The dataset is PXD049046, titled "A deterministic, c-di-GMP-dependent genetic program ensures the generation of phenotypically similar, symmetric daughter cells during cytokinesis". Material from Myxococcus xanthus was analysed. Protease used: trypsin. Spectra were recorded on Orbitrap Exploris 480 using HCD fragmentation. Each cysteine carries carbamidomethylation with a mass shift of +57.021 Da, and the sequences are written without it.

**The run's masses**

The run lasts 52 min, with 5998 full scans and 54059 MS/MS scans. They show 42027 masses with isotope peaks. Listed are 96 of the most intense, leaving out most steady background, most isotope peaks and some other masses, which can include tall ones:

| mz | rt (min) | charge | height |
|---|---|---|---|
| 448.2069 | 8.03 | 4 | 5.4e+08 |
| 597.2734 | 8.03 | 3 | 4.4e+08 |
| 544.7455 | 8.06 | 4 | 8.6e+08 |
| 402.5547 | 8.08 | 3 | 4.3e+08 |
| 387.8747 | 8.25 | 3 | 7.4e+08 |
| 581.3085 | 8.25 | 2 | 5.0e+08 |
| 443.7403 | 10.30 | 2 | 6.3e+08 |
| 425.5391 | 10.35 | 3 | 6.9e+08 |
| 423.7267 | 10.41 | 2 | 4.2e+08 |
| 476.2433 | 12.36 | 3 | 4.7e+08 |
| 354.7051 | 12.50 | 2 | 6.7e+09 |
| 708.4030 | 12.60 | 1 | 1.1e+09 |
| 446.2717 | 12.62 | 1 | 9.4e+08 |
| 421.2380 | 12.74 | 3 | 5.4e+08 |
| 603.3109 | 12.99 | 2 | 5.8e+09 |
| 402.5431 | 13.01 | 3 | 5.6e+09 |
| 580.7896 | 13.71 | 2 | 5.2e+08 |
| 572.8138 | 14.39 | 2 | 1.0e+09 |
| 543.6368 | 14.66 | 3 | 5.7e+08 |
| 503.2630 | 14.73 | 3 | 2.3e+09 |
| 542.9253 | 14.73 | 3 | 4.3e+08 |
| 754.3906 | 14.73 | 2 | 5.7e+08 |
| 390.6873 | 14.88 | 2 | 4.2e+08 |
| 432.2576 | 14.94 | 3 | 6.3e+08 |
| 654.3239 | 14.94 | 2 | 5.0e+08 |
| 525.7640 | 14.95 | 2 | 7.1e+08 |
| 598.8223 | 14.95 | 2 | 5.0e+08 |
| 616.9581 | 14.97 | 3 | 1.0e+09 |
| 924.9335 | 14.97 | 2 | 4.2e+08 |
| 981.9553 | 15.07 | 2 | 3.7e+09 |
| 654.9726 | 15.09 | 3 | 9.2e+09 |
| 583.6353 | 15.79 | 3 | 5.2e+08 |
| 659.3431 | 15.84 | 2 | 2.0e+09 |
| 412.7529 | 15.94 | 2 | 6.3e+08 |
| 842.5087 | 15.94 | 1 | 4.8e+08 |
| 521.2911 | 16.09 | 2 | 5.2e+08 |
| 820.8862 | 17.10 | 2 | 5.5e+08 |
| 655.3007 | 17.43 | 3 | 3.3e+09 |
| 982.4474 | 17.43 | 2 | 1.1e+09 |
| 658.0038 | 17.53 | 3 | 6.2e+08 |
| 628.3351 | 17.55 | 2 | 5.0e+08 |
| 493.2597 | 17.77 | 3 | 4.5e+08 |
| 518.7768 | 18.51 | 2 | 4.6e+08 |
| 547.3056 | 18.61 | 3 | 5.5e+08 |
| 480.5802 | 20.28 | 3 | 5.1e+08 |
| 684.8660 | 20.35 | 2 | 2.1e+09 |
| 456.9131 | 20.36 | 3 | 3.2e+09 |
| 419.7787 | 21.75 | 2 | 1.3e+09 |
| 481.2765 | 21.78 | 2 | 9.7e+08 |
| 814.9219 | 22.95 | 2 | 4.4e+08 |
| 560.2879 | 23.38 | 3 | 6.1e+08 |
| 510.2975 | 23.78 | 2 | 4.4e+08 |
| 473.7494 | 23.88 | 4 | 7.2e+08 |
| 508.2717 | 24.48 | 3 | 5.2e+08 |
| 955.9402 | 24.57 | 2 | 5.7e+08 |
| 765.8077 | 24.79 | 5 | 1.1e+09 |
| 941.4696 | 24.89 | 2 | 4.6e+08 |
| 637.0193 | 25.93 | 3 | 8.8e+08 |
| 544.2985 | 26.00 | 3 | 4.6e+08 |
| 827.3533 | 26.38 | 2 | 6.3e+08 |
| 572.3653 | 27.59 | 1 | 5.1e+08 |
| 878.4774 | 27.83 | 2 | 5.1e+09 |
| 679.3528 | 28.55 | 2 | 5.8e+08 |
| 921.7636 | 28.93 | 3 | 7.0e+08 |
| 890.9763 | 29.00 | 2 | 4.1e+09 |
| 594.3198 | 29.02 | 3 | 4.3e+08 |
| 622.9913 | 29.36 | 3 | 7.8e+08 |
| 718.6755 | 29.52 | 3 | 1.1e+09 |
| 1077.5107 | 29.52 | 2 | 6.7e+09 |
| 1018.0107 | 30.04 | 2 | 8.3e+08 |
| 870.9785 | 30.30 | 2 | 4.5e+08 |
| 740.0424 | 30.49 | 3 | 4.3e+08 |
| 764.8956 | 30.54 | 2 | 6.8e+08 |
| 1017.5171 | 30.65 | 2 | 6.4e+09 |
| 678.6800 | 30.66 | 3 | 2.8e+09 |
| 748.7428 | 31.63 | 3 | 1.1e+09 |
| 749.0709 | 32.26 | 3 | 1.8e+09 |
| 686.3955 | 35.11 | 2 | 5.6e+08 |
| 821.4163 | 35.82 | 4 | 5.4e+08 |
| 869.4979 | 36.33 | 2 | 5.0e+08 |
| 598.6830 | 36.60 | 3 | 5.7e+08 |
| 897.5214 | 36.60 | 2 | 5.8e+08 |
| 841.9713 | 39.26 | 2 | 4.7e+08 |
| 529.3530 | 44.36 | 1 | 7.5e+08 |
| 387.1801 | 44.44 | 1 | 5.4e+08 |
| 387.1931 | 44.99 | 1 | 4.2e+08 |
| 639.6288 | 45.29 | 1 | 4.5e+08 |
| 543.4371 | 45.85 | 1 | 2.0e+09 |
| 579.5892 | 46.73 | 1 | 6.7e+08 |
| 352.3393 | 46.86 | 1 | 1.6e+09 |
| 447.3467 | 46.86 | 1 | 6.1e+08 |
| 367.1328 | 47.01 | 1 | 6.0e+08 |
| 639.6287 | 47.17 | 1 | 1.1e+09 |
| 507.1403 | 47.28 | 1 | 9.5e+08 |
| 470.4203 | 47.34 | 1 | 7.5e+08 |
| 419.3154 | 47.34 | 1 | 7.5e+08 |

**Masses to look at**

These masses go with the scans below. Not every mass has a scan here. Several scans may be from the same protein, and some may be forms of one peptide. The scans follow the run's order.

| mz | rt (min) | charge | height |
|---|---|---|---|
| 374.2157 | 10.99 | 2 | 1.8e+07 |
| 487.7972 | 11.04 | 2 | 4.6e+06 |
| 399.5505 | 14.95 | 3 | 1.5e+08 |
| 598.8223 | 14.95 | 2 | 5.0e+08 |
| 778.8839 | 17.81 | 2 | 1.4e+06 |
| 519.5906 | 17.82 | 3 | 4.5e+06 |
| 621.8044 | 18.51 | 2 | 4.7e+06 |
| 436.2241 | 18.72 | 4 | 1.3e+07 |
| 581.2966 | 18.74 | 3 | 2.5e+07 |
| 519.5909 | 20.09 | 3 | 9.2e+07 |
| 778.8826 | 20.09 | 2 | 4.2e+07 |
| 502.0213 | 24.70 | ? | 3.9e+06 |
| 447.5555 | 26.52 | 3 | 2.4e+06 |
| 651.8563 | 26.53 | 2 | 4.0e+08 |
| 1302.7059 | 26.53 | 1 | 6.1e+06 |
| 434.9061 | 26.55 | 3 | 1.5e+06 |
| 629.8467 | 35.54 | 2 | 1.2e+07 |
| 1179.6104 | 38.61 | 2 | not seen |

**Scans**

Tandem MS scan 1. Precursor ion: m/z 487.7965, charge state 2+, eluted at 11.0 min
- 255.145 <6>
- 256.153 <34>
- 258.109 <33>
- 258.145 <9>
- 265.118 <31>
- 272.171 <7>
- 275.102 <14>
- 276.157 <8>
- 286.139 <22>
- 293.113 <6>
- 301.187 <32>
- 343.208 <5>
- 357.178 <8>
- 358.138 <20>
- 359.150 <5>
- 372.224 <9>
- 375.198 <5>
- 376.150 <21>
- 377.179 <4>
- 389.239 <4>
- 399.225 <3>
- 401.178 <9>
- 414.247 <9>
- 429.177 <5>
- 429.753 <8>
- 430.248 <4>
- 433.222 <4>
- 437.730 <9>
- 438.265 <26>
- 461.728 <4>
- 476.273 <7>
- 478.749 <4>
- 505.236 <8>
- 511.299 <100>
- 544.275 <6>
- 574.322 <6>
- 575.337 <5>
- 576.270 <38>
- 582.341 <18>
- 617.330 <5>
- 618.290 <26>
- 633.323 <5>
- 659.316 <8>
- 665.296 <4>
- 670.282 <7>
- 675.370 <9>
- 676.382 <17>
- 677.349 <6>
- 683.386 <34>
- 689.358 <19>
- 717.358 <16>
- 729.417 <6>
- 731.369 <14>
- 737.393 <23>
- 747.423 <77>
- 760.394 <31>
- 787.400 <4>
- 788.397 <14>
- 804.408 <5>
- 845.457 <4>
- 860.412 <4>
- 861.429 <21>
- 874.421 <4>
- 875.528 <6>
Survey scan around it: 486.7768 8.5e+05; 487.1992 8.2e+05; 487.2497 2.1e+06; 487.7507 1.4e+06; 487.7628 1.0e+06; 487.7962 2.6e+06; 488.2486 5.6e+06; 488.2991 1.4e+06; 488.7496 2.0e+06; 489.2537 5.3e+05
Putative peptide: VKATVSLEK
Match confidence: very strong
Fragment ions: 276.16 = y2, 389.24 = y3, 476.27 = y4, 575.34 = y5, 676.38 = y6, 747.42 = y7, 875.53 = y8, 438.27 = y8++, 258.15 = y2-H2O, 729.42 = y7-H2O, 429.75 = y8-NH3++

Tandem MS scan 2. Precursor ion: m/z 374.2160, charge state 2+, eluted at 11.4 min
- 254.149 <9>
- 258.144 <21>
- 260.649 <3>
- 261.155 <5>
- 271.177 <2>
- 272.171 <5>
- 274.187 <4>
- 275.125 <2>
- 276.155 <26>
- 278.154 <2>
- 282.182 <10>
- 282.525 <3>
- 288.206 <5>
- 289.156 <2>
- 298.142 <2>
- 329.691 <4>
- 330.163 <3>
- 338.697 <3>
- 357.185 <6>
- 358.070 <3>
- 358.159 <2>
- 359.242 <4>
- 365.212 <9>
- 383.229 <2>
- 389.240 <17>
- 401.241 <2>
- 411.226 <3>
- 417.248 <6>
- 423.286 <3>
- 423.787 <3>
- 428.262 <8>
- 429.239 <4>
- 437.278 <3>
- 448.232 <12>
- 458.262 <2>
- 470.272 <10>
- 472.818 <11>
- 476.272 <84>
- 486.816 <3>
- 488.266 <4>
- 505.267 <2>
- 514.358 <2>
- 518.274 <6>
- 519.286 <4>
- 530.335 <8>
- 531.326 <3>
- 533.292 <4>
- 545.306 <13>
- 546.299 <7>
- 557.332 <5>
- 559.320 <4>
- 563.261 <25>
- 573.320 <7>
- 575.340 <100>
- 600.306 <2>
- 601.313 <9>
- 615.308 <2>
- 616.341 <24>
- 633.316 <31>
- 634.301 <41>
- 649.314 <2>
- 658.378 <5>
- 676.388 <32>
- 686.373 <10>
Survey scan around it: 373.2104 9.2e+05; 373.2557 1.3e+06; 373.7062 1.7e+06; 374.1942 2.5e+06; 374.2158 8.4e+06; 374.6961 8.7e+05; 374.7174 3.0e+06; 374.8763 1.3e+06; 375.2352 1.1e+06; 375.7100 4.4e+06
Relative to scan 1, this peptide measures about 227.16 Da lighter. The peaks in common include that scan's y2, y3, y4, y5 and y6.
Putative peptide: ATVSLEK
Match confidence: very strong
Fragment ions: 276.16 = y2, 389.24 = y3, 476.27 = y4, 575.34 = y5, 676.39 = y6, 338.70 = y6++, 601.31 = b6, 258.14 = y2-H2O, 458.26 = y4-H2O, 557.33 = y5-H2O, 658.38 = y6-H2O, 329.69 = y6-H2O++, 254.15 = b3-H2O, 365.21 = precursor-H2O++, 401.24 = int TVSL

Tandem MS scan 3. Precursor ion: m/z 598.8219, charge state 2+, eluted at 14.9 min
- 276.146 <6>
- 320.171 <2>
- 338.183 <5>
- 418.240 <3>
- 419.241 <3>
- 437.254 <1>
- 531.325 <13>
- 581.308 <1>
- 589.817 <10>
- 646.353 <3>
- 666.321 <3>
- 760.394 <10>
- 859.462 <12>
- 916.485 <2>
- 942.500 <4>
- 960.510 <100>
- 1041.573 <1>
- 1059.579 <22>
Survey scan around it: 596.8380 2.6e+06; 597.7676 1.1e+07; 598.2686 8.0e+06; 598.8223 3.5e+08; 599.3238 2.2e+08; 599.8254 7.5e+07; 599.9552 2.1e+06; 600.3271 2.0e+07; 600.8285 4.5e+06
Putative peptide: HVTVNDLSVGR
Match confidence: very strong
Fragment ions: 418.24 = y4, 531.33 = y5, 646.35 = y6, 760.39 = y7, 859.46 = y8, 960.51 = y9, 1059.58 = y10, 338.18 = b3, 437.25 = b4, 666.32 = b6, 942.50 = y9-H2O, 1041.57 = y10-H2O, 320.17 = b3-H2O, 419.24 = b4-H2O, 589.82 = precursor-H2O++

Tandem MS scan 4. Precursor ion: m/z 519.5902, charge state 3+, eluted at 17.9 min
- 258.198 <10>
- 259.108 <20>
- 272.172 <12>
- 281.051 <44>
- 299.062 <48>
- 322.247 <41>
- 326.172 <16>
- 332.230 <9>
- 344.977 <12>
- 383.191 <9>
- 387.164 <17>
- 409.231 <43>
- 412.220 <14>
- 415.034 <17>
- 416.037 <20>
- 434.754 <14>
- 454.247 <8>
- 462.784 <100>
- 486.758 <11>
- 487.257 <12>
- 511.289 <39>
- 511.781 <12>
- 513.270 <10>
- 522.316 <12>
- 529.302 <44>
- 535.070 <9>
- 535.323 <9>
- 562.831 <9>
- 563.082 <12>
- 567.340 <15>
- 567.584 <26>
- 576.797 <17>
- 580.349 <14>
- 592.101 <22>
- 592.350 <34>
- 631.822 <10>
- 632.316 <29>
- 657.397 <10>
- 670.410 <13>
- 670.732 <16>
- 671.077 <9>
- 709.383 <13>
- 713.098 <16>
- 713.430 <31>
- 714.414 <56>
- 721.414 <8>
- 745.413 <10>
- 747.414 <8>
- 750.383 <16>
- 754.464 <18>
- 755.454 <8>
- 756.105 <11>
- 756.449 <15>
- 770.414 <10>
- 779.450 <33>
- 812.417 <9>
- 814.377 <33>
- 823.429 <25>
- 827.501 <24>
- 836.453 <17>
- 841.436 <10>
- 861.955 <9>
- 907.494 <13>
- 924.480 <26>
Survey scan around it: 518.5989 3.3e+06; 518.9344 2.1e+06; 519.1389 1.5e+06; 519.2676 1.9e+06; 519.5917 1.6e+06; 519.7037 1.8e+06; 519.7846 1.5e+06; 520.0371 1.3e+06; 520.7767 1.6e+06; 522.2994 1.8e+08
Putative peptide: EFQDITNETFKGK
Match confidence: very strong
Fragment ions: 332.23 = y3, 580.35 = y5, 709.38 = y6, 823.43 = y7, 412.22 = y7++, 924.48 = y8, 576.80 = y10++, 631.82 = y11-H2O++, 632.32 = y11-NH3++, 259.11 = b2-H2O, 387.16 = b3-H2O

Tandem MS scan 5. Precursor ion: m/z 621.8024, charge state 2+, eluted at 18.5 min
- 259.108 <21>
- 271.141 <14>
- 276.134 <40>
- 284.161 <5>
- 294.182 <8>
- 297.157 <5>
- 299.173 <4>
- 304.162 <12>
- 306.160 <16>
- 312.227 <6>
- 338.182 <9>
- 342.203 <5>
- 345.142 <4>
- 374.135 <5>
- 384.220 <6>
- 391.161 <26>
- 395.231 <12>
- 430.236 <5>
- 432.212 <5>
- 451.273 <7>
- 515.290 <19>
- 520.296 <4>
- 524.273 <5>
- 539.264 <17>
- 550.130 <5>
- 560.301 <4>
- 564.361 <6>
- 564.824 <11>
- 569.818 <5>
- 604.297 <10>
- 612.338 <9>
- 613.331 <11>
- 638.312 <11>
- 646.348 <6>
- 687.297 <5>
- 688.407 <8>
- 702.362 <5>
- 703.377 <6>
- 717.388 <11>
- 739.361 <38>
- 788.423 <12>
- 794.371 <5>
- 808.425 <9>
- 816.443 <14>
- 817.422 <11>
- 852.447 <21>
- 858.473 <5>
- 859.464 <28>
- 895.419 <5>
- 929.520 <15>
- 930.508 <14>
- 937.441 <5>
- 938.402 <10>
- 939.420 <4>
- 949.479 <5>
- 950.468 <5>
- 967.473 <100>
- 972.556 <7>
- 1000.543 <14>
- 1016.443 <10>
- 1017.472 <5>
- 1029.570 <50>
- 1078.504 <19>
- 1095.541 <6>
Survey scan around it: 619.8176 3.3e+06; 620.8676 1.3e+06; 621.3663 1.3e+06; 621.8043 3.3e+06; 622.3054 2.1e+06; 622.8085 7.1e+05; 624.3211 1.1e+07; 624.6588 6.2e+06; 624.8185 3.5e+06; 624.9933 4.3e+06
Putative peptide: FQDITNETFK
Match confidence: very strong
Fragment ions: 294.18 = y2, 395.23 = y3, 524.27 = y4, 638.31 = y5, 739.36 = y6, 852.45 = y7, 967.47 = y8, 1095.54 = y9, 276.13 = b2, 391.16 = b3, 949.48 = y8-H2O, 539.26 = y9-H2O++, 259.11 = b2-NH3, 374.14 = b3-NH3, 345.14 = int TNE

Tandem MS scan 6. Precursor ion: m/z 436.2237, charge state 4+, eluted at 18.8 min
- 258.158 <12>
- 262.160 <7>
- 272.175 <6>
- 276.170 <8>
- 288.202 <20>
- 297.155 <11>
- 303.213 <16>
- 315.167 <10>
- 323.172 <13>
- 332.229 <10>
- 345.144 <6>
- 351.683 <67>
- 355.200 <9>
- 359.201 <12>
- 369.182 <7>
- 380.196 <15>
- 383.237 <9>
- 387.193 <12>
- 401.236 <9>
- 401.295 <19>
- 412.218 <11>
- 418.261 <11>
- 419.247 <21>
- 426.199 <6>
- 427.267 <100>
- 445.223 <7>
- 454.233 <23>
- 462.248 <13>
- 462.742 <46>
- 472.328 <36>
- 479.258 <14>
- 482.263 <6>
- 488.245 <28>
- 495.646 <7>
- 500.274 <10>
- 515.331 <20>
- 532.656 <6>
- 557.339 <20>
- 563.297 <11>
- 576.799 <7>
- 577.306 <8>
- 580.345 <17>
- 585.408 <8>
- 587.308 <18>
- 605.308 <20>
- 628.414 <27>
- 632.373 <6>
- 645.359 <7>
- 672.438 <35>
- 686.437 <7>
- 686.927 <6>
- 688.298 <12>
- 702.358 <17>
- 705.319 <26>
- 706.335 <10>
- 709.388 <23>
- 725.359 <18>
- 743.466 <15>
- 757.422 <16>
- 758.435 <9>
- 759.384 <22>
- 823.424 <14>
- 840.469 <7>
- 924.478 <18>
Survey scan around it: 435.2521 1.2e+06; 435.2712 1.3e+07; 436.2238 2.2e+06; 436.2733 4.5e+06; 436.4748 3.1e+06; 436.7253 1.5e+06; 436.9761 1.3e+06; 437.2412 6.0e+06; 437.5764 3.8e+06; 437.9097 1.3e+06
Compared with scan 4, this peptide measures about 185.12 Da heavier. Shared peaks include scan 4's y3, y5, y6, y7, y7++, y8 and y10++.
Putative peptide: GKEFQDITNETFKGK
Match confidence: very strong
Fragment ions: 332.23 = y3, 580.35 = y5, 709.39 = y6, 355.20 = y6++, 823.42 = y7, 412.22 = y7++, 924.48 = y8, 462.74 = y8++, 576.80 = y10++, 315.17 = b3, 705.32 = b6, 454.23 = y8-NH3++, 297.16 = b3-H2O, 688.30 = b6-NH3, 577.31 = y10++ isotope

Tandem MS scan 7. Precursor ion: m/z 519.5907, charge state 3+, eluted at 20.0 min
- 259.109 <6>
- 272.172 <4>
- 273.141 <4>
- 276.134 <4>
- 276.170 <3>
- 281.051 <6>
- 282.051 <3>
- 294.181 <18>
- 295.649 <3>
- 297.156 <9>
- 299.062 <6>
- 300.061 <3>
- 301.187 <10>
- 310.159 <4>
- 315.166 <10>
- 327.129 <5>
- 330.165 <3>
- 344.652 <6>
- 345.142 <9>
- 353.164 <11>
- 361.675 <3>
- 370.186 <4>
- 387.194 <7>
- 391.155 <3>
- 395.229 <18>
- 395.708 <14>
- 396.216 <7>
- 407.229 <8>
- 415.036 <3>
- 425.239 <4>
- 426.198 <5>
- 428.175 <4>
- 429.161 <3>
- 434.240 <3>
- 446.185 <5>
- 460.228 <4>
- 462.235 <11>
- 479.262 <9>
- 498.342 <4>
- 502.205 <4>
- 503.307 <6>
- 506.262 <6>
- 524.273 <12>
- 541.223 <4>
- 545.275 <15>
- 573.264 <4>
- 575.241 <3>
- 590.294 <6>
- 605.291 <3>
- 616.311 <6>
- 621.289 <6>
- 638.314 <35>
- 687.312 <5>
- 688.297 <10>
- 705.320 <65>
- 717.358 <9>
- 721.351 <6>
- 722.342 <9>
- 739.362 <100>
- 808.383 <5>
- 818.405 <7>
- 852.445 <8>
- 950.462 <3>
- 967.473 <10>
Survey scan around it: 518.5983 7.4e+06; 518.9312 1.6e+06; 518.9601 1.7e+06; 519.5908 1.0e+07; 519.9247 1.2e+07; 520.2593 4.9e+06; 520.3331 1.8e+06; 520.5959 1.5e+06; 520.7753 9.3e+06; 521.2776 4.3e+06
Compared with scan 6, the neutral mass is about 185.12 Da lighter. Recurring here: scan 6's b3 and b6. Shifted by that mass, divided by the ion's charge: scan 6's y5 to 395.23 (y3 here), y6 to 524.27 (y4 here), y7 to 638.31 (y5 here), y8 to 739.36 (y6 here), y8++ to 370.19 (y6++ here).
Putative peptide: GKEFQDITNETFK
Match confidence: very strong
Fragment ions: 294.18 = y2, 395.23 = y3, 524.27 = y4, 638.31 = y5, 739.36 = y6, 370.19 = y6++, 852.45 = y7, 967.47 = y8, 315.17 = b3, 462.24 = b4, 590.29 = b5, 295.65 = b5++, 705.32 = b6, 353.16 = b6++, 818.41 = b7, 460.23 = b8++, 276.17 = y2-H2O, 506.26 = y4-H2O, 621.29 = y5-NH3, 721.35 = y6-H2O, 722.34 = y6-NH3, 361.68 = y6-NH3++, 297.16 = b3-H2O, 573.26 = b5-NH3, 687.31 = b6-H2O, 688.30 = b6-NH3, 344.65 = b6-NH3++, 434.24 = a4, 276.13 = int FQ, 327.13 = int TNE-H2O, 330.17 = int DIT, 345.14 = int TNE

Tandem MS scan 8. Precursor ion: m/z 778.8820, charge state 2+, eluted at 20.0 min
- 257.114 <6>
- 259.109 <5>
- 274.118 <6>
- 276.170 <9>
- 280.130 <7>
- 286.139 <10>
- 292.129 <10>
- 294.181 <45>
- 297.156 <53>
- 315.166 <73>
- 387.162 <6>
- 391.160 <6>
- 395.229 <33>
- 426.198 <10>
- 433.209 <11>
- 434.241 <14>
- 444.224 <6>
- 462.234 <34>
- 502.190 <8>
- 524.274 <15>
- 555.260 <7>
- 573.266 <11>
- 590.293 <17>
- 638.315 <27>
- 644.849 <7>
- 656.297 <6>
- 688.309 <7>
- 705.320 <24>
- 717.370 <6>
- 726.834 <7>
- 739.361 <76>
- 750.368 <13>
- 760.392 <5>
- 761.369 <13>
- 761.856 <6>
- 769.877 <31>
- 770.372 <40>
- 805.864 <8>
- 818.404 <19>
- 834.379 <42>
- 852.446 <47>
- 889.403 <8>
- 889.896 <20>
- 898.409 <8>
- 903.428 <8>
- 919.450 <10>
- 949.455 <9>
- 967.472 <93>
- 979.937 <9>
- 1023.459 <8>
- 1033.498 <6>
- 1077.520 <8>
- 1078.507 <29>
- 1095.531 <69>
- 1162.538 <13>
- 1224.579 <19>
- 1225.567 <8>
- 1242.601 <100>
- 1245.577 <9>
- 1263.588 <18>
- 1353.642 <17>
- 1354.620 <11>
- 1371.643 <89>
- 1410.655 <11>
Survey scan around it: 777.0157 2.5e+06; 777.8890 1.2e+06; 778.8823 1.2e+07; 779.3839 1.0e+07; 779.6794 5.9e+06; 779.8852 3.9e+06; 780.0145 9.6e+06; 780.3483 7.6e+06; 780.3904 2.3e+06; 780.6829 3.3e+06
Same neutral mass as scan 7, at another charge and at about the same time. The peaks in common include scan 7's b7, y2, y3, y4, y5, y6, y7 and y8.
Putative peptide: GKEFQDITNETFK
Match confidence: very strong
Fragment ions: 294.18 = y2, 395.23 = y3, 524.27 = y4, 638.32 = y5, 739.36 = y6, 852.45 = y7, 967.47 = y8, 1095.53 = y9, 1242.60 = y10, 1371.64 = y11, 750.37 = y12++, 315.17 = b3, 462.23 = b4, 590.29 = b5, 705.32 = b6, 818.40 = b7, 919.45 = b8, 1033.50 = b9, 1162.54 = b10, 1263.59 = b11, 1410.66 = b12, 276.17 = y2-H2O, 949.46 = y8-H2O, 1077.52 = y9-H2O, 1078.51 = y9-NH3, 1224.58 = y10-H2O, 1225.57 = y10-NH3, 1353.64 = y11-H2O, 1354.62 = y11-NH3, 297.16 = b3-H2O, 444.22 = b4-H2O, 573.27 = b5-NH3, 1245.58 = b11-H2O, 434.24 = a4, 769.88 = precursor-H2O++, 770.37 = precursor-NH3++, 391.16 = int FQD

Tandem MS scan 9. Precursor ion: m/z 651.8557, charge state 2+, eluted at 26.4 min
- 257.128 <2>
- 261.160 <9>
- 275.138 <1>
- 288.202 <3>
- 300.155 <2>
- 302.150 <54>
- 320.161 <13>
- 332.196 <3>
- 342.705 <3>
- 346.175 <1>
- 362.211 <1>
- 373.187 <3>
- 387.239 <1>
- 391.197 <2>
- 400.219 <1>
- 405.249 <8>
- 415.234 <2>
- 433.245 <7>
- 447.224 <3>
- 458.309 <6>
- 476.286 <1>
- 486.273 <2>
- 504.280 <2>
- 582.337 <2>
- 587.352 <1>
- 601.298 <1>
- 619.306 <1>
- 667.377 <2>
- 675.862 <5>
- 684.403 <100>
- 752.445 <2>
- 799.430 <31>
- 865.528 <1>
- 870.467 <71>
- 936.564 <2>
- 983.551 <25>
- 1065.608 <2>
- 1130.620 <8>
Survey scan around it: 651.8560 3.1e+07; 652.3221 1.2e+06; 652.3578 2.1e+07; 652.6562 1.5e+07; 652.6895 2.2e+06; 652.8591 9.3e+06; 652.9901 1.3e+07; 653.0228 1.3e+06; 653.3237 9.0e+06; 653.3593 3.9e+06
Putative peptide: ATFIADPEGIIR
Match confidence: very strong
Fragment ions: 288.20 = y2, 458.31 = y4, 587.35 = y5, 684.40 = y6, 342.71 = y6++, 799.43 = y7, 400.22 = y7++, 870.47 = y8, 983.55 = y9, 1130.62 = y10, 320.16 = b3, 433.25 = b4, 504.28 = b5, 619.31 = b6, 667.38 = y6-NH3, 302.15 = b3-H2O, 415.23 = b4-H2O, 486.27 = b5-H2O, 601.30 = b6-H2O, 405.25 = a4, 476.29 = a5, 261.16 = int FI, 300.16 = int IAD, 332.20 = int FIA, 447.22 = int FIAD

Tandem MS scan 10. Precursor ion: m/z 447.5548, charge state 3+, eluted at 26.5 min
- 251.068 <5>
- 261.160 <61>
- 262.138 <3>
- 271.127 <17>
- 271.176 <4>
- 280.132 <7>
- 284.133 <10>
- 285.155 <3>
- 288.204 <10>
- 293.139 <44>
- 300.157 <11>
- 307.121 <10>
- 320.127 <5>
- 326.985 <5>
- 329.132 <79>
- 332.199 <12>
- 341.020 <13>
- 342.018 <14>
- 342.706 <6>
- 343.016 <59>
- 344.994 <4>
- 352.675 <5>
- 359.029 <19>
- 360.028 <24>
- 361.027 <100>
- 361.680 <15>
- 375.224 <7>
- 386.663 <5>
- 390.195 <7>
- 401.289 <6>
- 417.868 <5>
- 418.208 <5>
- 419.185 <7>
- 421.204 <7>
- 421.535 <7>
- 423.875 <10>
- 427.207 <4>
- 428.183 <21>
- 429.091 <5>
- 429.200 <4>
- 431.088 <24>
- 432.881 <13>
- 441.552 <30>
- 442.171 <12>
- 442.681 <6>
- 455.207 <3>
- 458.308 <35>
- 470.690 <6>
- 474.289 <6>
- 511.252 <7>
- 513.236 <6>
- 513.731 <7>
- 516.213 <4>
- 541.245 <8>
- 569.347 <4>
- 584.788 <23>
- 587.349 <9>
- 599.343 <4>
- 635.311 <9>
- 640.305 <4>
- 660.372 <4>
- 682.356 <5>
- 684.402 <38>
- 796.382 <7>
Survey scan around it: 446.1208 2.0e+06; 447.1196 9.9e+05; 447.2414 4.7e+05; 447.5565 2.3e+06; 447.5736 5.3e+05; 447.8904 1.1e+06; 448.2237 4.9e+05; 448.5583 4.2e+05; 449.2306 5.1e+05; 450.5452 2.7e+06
Compared with scan 9, the neutral mass is about 37.95 Da heavier. Recurring here: that scan's y2, y4, y5, y6 and y6++. Moved by the same mass, divided by the ion's charge: scan 9's y7++ to 419.19.
Putative peptide: ATFIADPEGIIR and a calcium ion in place of two protons (+37.947 Da), position not fixed by the fragments
Match confidence: strong
Fragment ions: 288.20 = y2, 401.29 = y3, 458.31 = y4, 587.35 = y5, 684.40 = y6, 342.71 = y6++, 419.19 = y7++, 511.25 = y9++, 584.79 = y10++, 390.20 = y10+++, 635.31 = y11++, 423.88 = y11+++, 271.18 = y2-NH3, 569.35 = y5-H2O, 441.55 = precursor-H2O+++, 300.16 = int EGI, 332.20 = int FIA

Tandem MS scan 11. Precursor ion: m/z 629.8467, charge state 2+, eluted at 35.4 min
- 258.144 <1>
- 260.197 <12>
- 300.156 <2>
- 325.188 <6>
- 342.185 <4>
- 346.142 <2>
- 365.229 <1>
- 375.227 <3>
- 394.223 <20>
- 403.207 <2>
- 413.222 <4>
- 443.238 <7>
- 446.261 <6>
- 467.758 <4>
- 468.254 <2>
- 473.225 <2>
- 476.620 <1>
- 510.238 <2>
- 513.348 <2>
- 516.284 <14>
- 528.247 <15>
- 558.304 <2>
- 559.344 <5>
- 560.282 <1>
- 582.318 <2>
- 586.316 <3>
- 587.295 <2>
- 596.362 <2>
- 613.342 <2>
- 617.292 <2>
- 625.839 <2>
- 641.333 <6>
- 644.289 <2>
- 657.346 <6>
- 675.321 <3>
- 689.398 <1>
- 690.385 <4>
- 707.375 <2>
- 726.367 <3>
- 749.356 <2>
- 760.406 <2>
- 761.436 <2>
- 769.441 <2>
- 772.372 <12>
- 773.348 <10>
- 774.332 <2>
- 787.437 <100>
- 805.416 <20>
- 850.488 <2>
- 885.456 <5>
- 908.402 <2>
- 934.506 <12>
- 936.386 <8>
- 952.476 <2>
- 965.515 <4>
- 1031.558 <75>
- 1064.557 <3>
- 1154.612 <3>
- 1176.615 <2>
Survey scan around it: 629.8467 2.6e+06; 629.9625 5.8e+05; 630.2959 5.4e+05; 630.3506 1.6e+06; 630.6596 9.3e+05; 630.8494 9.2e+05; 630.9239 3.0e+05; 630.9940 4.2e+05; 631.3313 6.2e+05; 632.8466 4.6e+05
Putative peptide: NLPFPMLADLK
Match confidence: weak
Lower-ranked matches: NLPFPMLADIK (weak)
Fragment ions, taking the likeliest candidate: 260.20 = y2, 375.23 = y3, 446.26 = y4, 559.34 = y5, 690.39 = y6, 787.44 = y7, 394.22 = y7++, 934.51 = y8, 467.76 = y8++, 1031.56 = y9, 516.28 = y9++, 325.19 = b3, 300.16 = int LAD, 342.19 = int PML, 413.22 = int PMLA, 473.23 = int PFPM, 528.25 = int PMLAD, 641.33 = int PMLADL, 657.35 = int PFPMLA

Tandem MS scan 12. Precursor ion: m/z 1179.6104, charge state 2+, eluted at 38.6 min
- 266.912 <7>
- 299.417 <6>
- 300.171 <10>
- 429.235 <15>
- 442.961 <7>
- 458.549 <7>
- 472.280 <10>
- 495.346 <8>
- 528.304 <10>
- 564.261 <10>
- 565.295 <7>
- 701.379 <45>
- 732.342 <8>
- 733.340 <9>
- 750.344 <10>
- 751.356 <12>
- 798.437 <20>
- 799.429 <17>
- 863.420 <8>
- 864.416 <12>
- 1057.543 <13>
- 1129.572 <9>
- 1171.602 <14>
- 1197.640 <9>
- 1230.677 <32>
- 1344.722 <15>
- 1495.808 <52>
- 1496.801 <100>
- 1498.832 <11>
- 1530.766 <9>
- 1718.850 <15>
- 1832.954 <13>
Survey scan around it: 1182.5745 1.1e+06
Putative peptide: LWSDTFIPASLLTDPTQPDLK
Match confidence: strong
Fragment ions: 472.28 = y4, 701.38 = y6, 798.44 = y7, 1495.81 = y14, 300.17 = b2, 750.34 = b6, 863.42 = b7, 1344.72 = b12, 732.34 = b6-H2O

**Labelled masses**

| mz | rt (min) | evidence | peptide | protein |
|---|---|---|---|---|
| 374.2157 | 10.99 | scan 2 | ATVSLEK | ahpC |
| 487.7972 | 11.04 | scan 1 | VKATVSLEK | ahpC |
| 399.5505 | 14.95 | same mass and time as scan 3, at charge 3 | HVTVNDLSVGR | ahpC |
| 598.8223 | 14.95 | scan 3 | HVTVNDLSVGR | ahpC |
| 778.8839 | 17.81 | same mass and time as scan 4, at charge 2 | EFQDITNETFKGK | ahpC |
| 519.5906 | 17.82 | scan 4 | EFQDITNETFKGK | ahpC |
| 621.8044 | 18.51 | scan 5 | FQDITNETFK | ahpC |
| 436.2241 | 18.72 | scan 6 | GKEFQDITNETFKGK | ahpC |
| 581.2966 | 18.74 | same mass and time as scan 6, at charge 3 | GKEFQDITNETFKGK | ahpC |
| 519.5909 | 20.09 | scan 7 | GKEFQDITNETFK | ahpC |
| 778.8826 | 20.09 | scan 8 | GKEFQDITNETFK | ahpC |
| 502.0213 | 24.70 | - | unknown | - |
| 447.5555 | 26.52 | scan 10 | ATFIADPEGIIR plus a calcium ion in place of two protons (+37.947 Da), site not determined | ahpC |
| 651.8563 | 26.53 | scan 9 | ATFIADPEGIIR | ahpC |
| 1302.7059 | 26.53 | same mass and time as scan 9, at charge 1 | ATFIADPEGIIR | ahpC |
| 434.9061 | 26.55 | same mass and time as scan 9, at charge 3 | ATFIADPEGIIR | ahpC |
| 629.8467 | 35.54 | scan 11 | NLPFPMLADLK (I or L uncertain) | ahpC |
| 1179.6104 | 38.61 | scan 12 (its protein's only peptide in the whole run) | LWSDTFIPASLLTDPTQPDLK | Uncharacterized protein (A0AAE6G1X5) (rests on one peptide) |

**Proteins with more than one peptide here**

- Scans 1, 2, 3, 4, 5, 6, 7, 8, 9, 10 and 11: 9 peptides of Alkyl hydroperoxide reductase C (ahpC, Q1DC07). These scans cover residues 13-36, 95-105 and 125-147 of its 184 residues.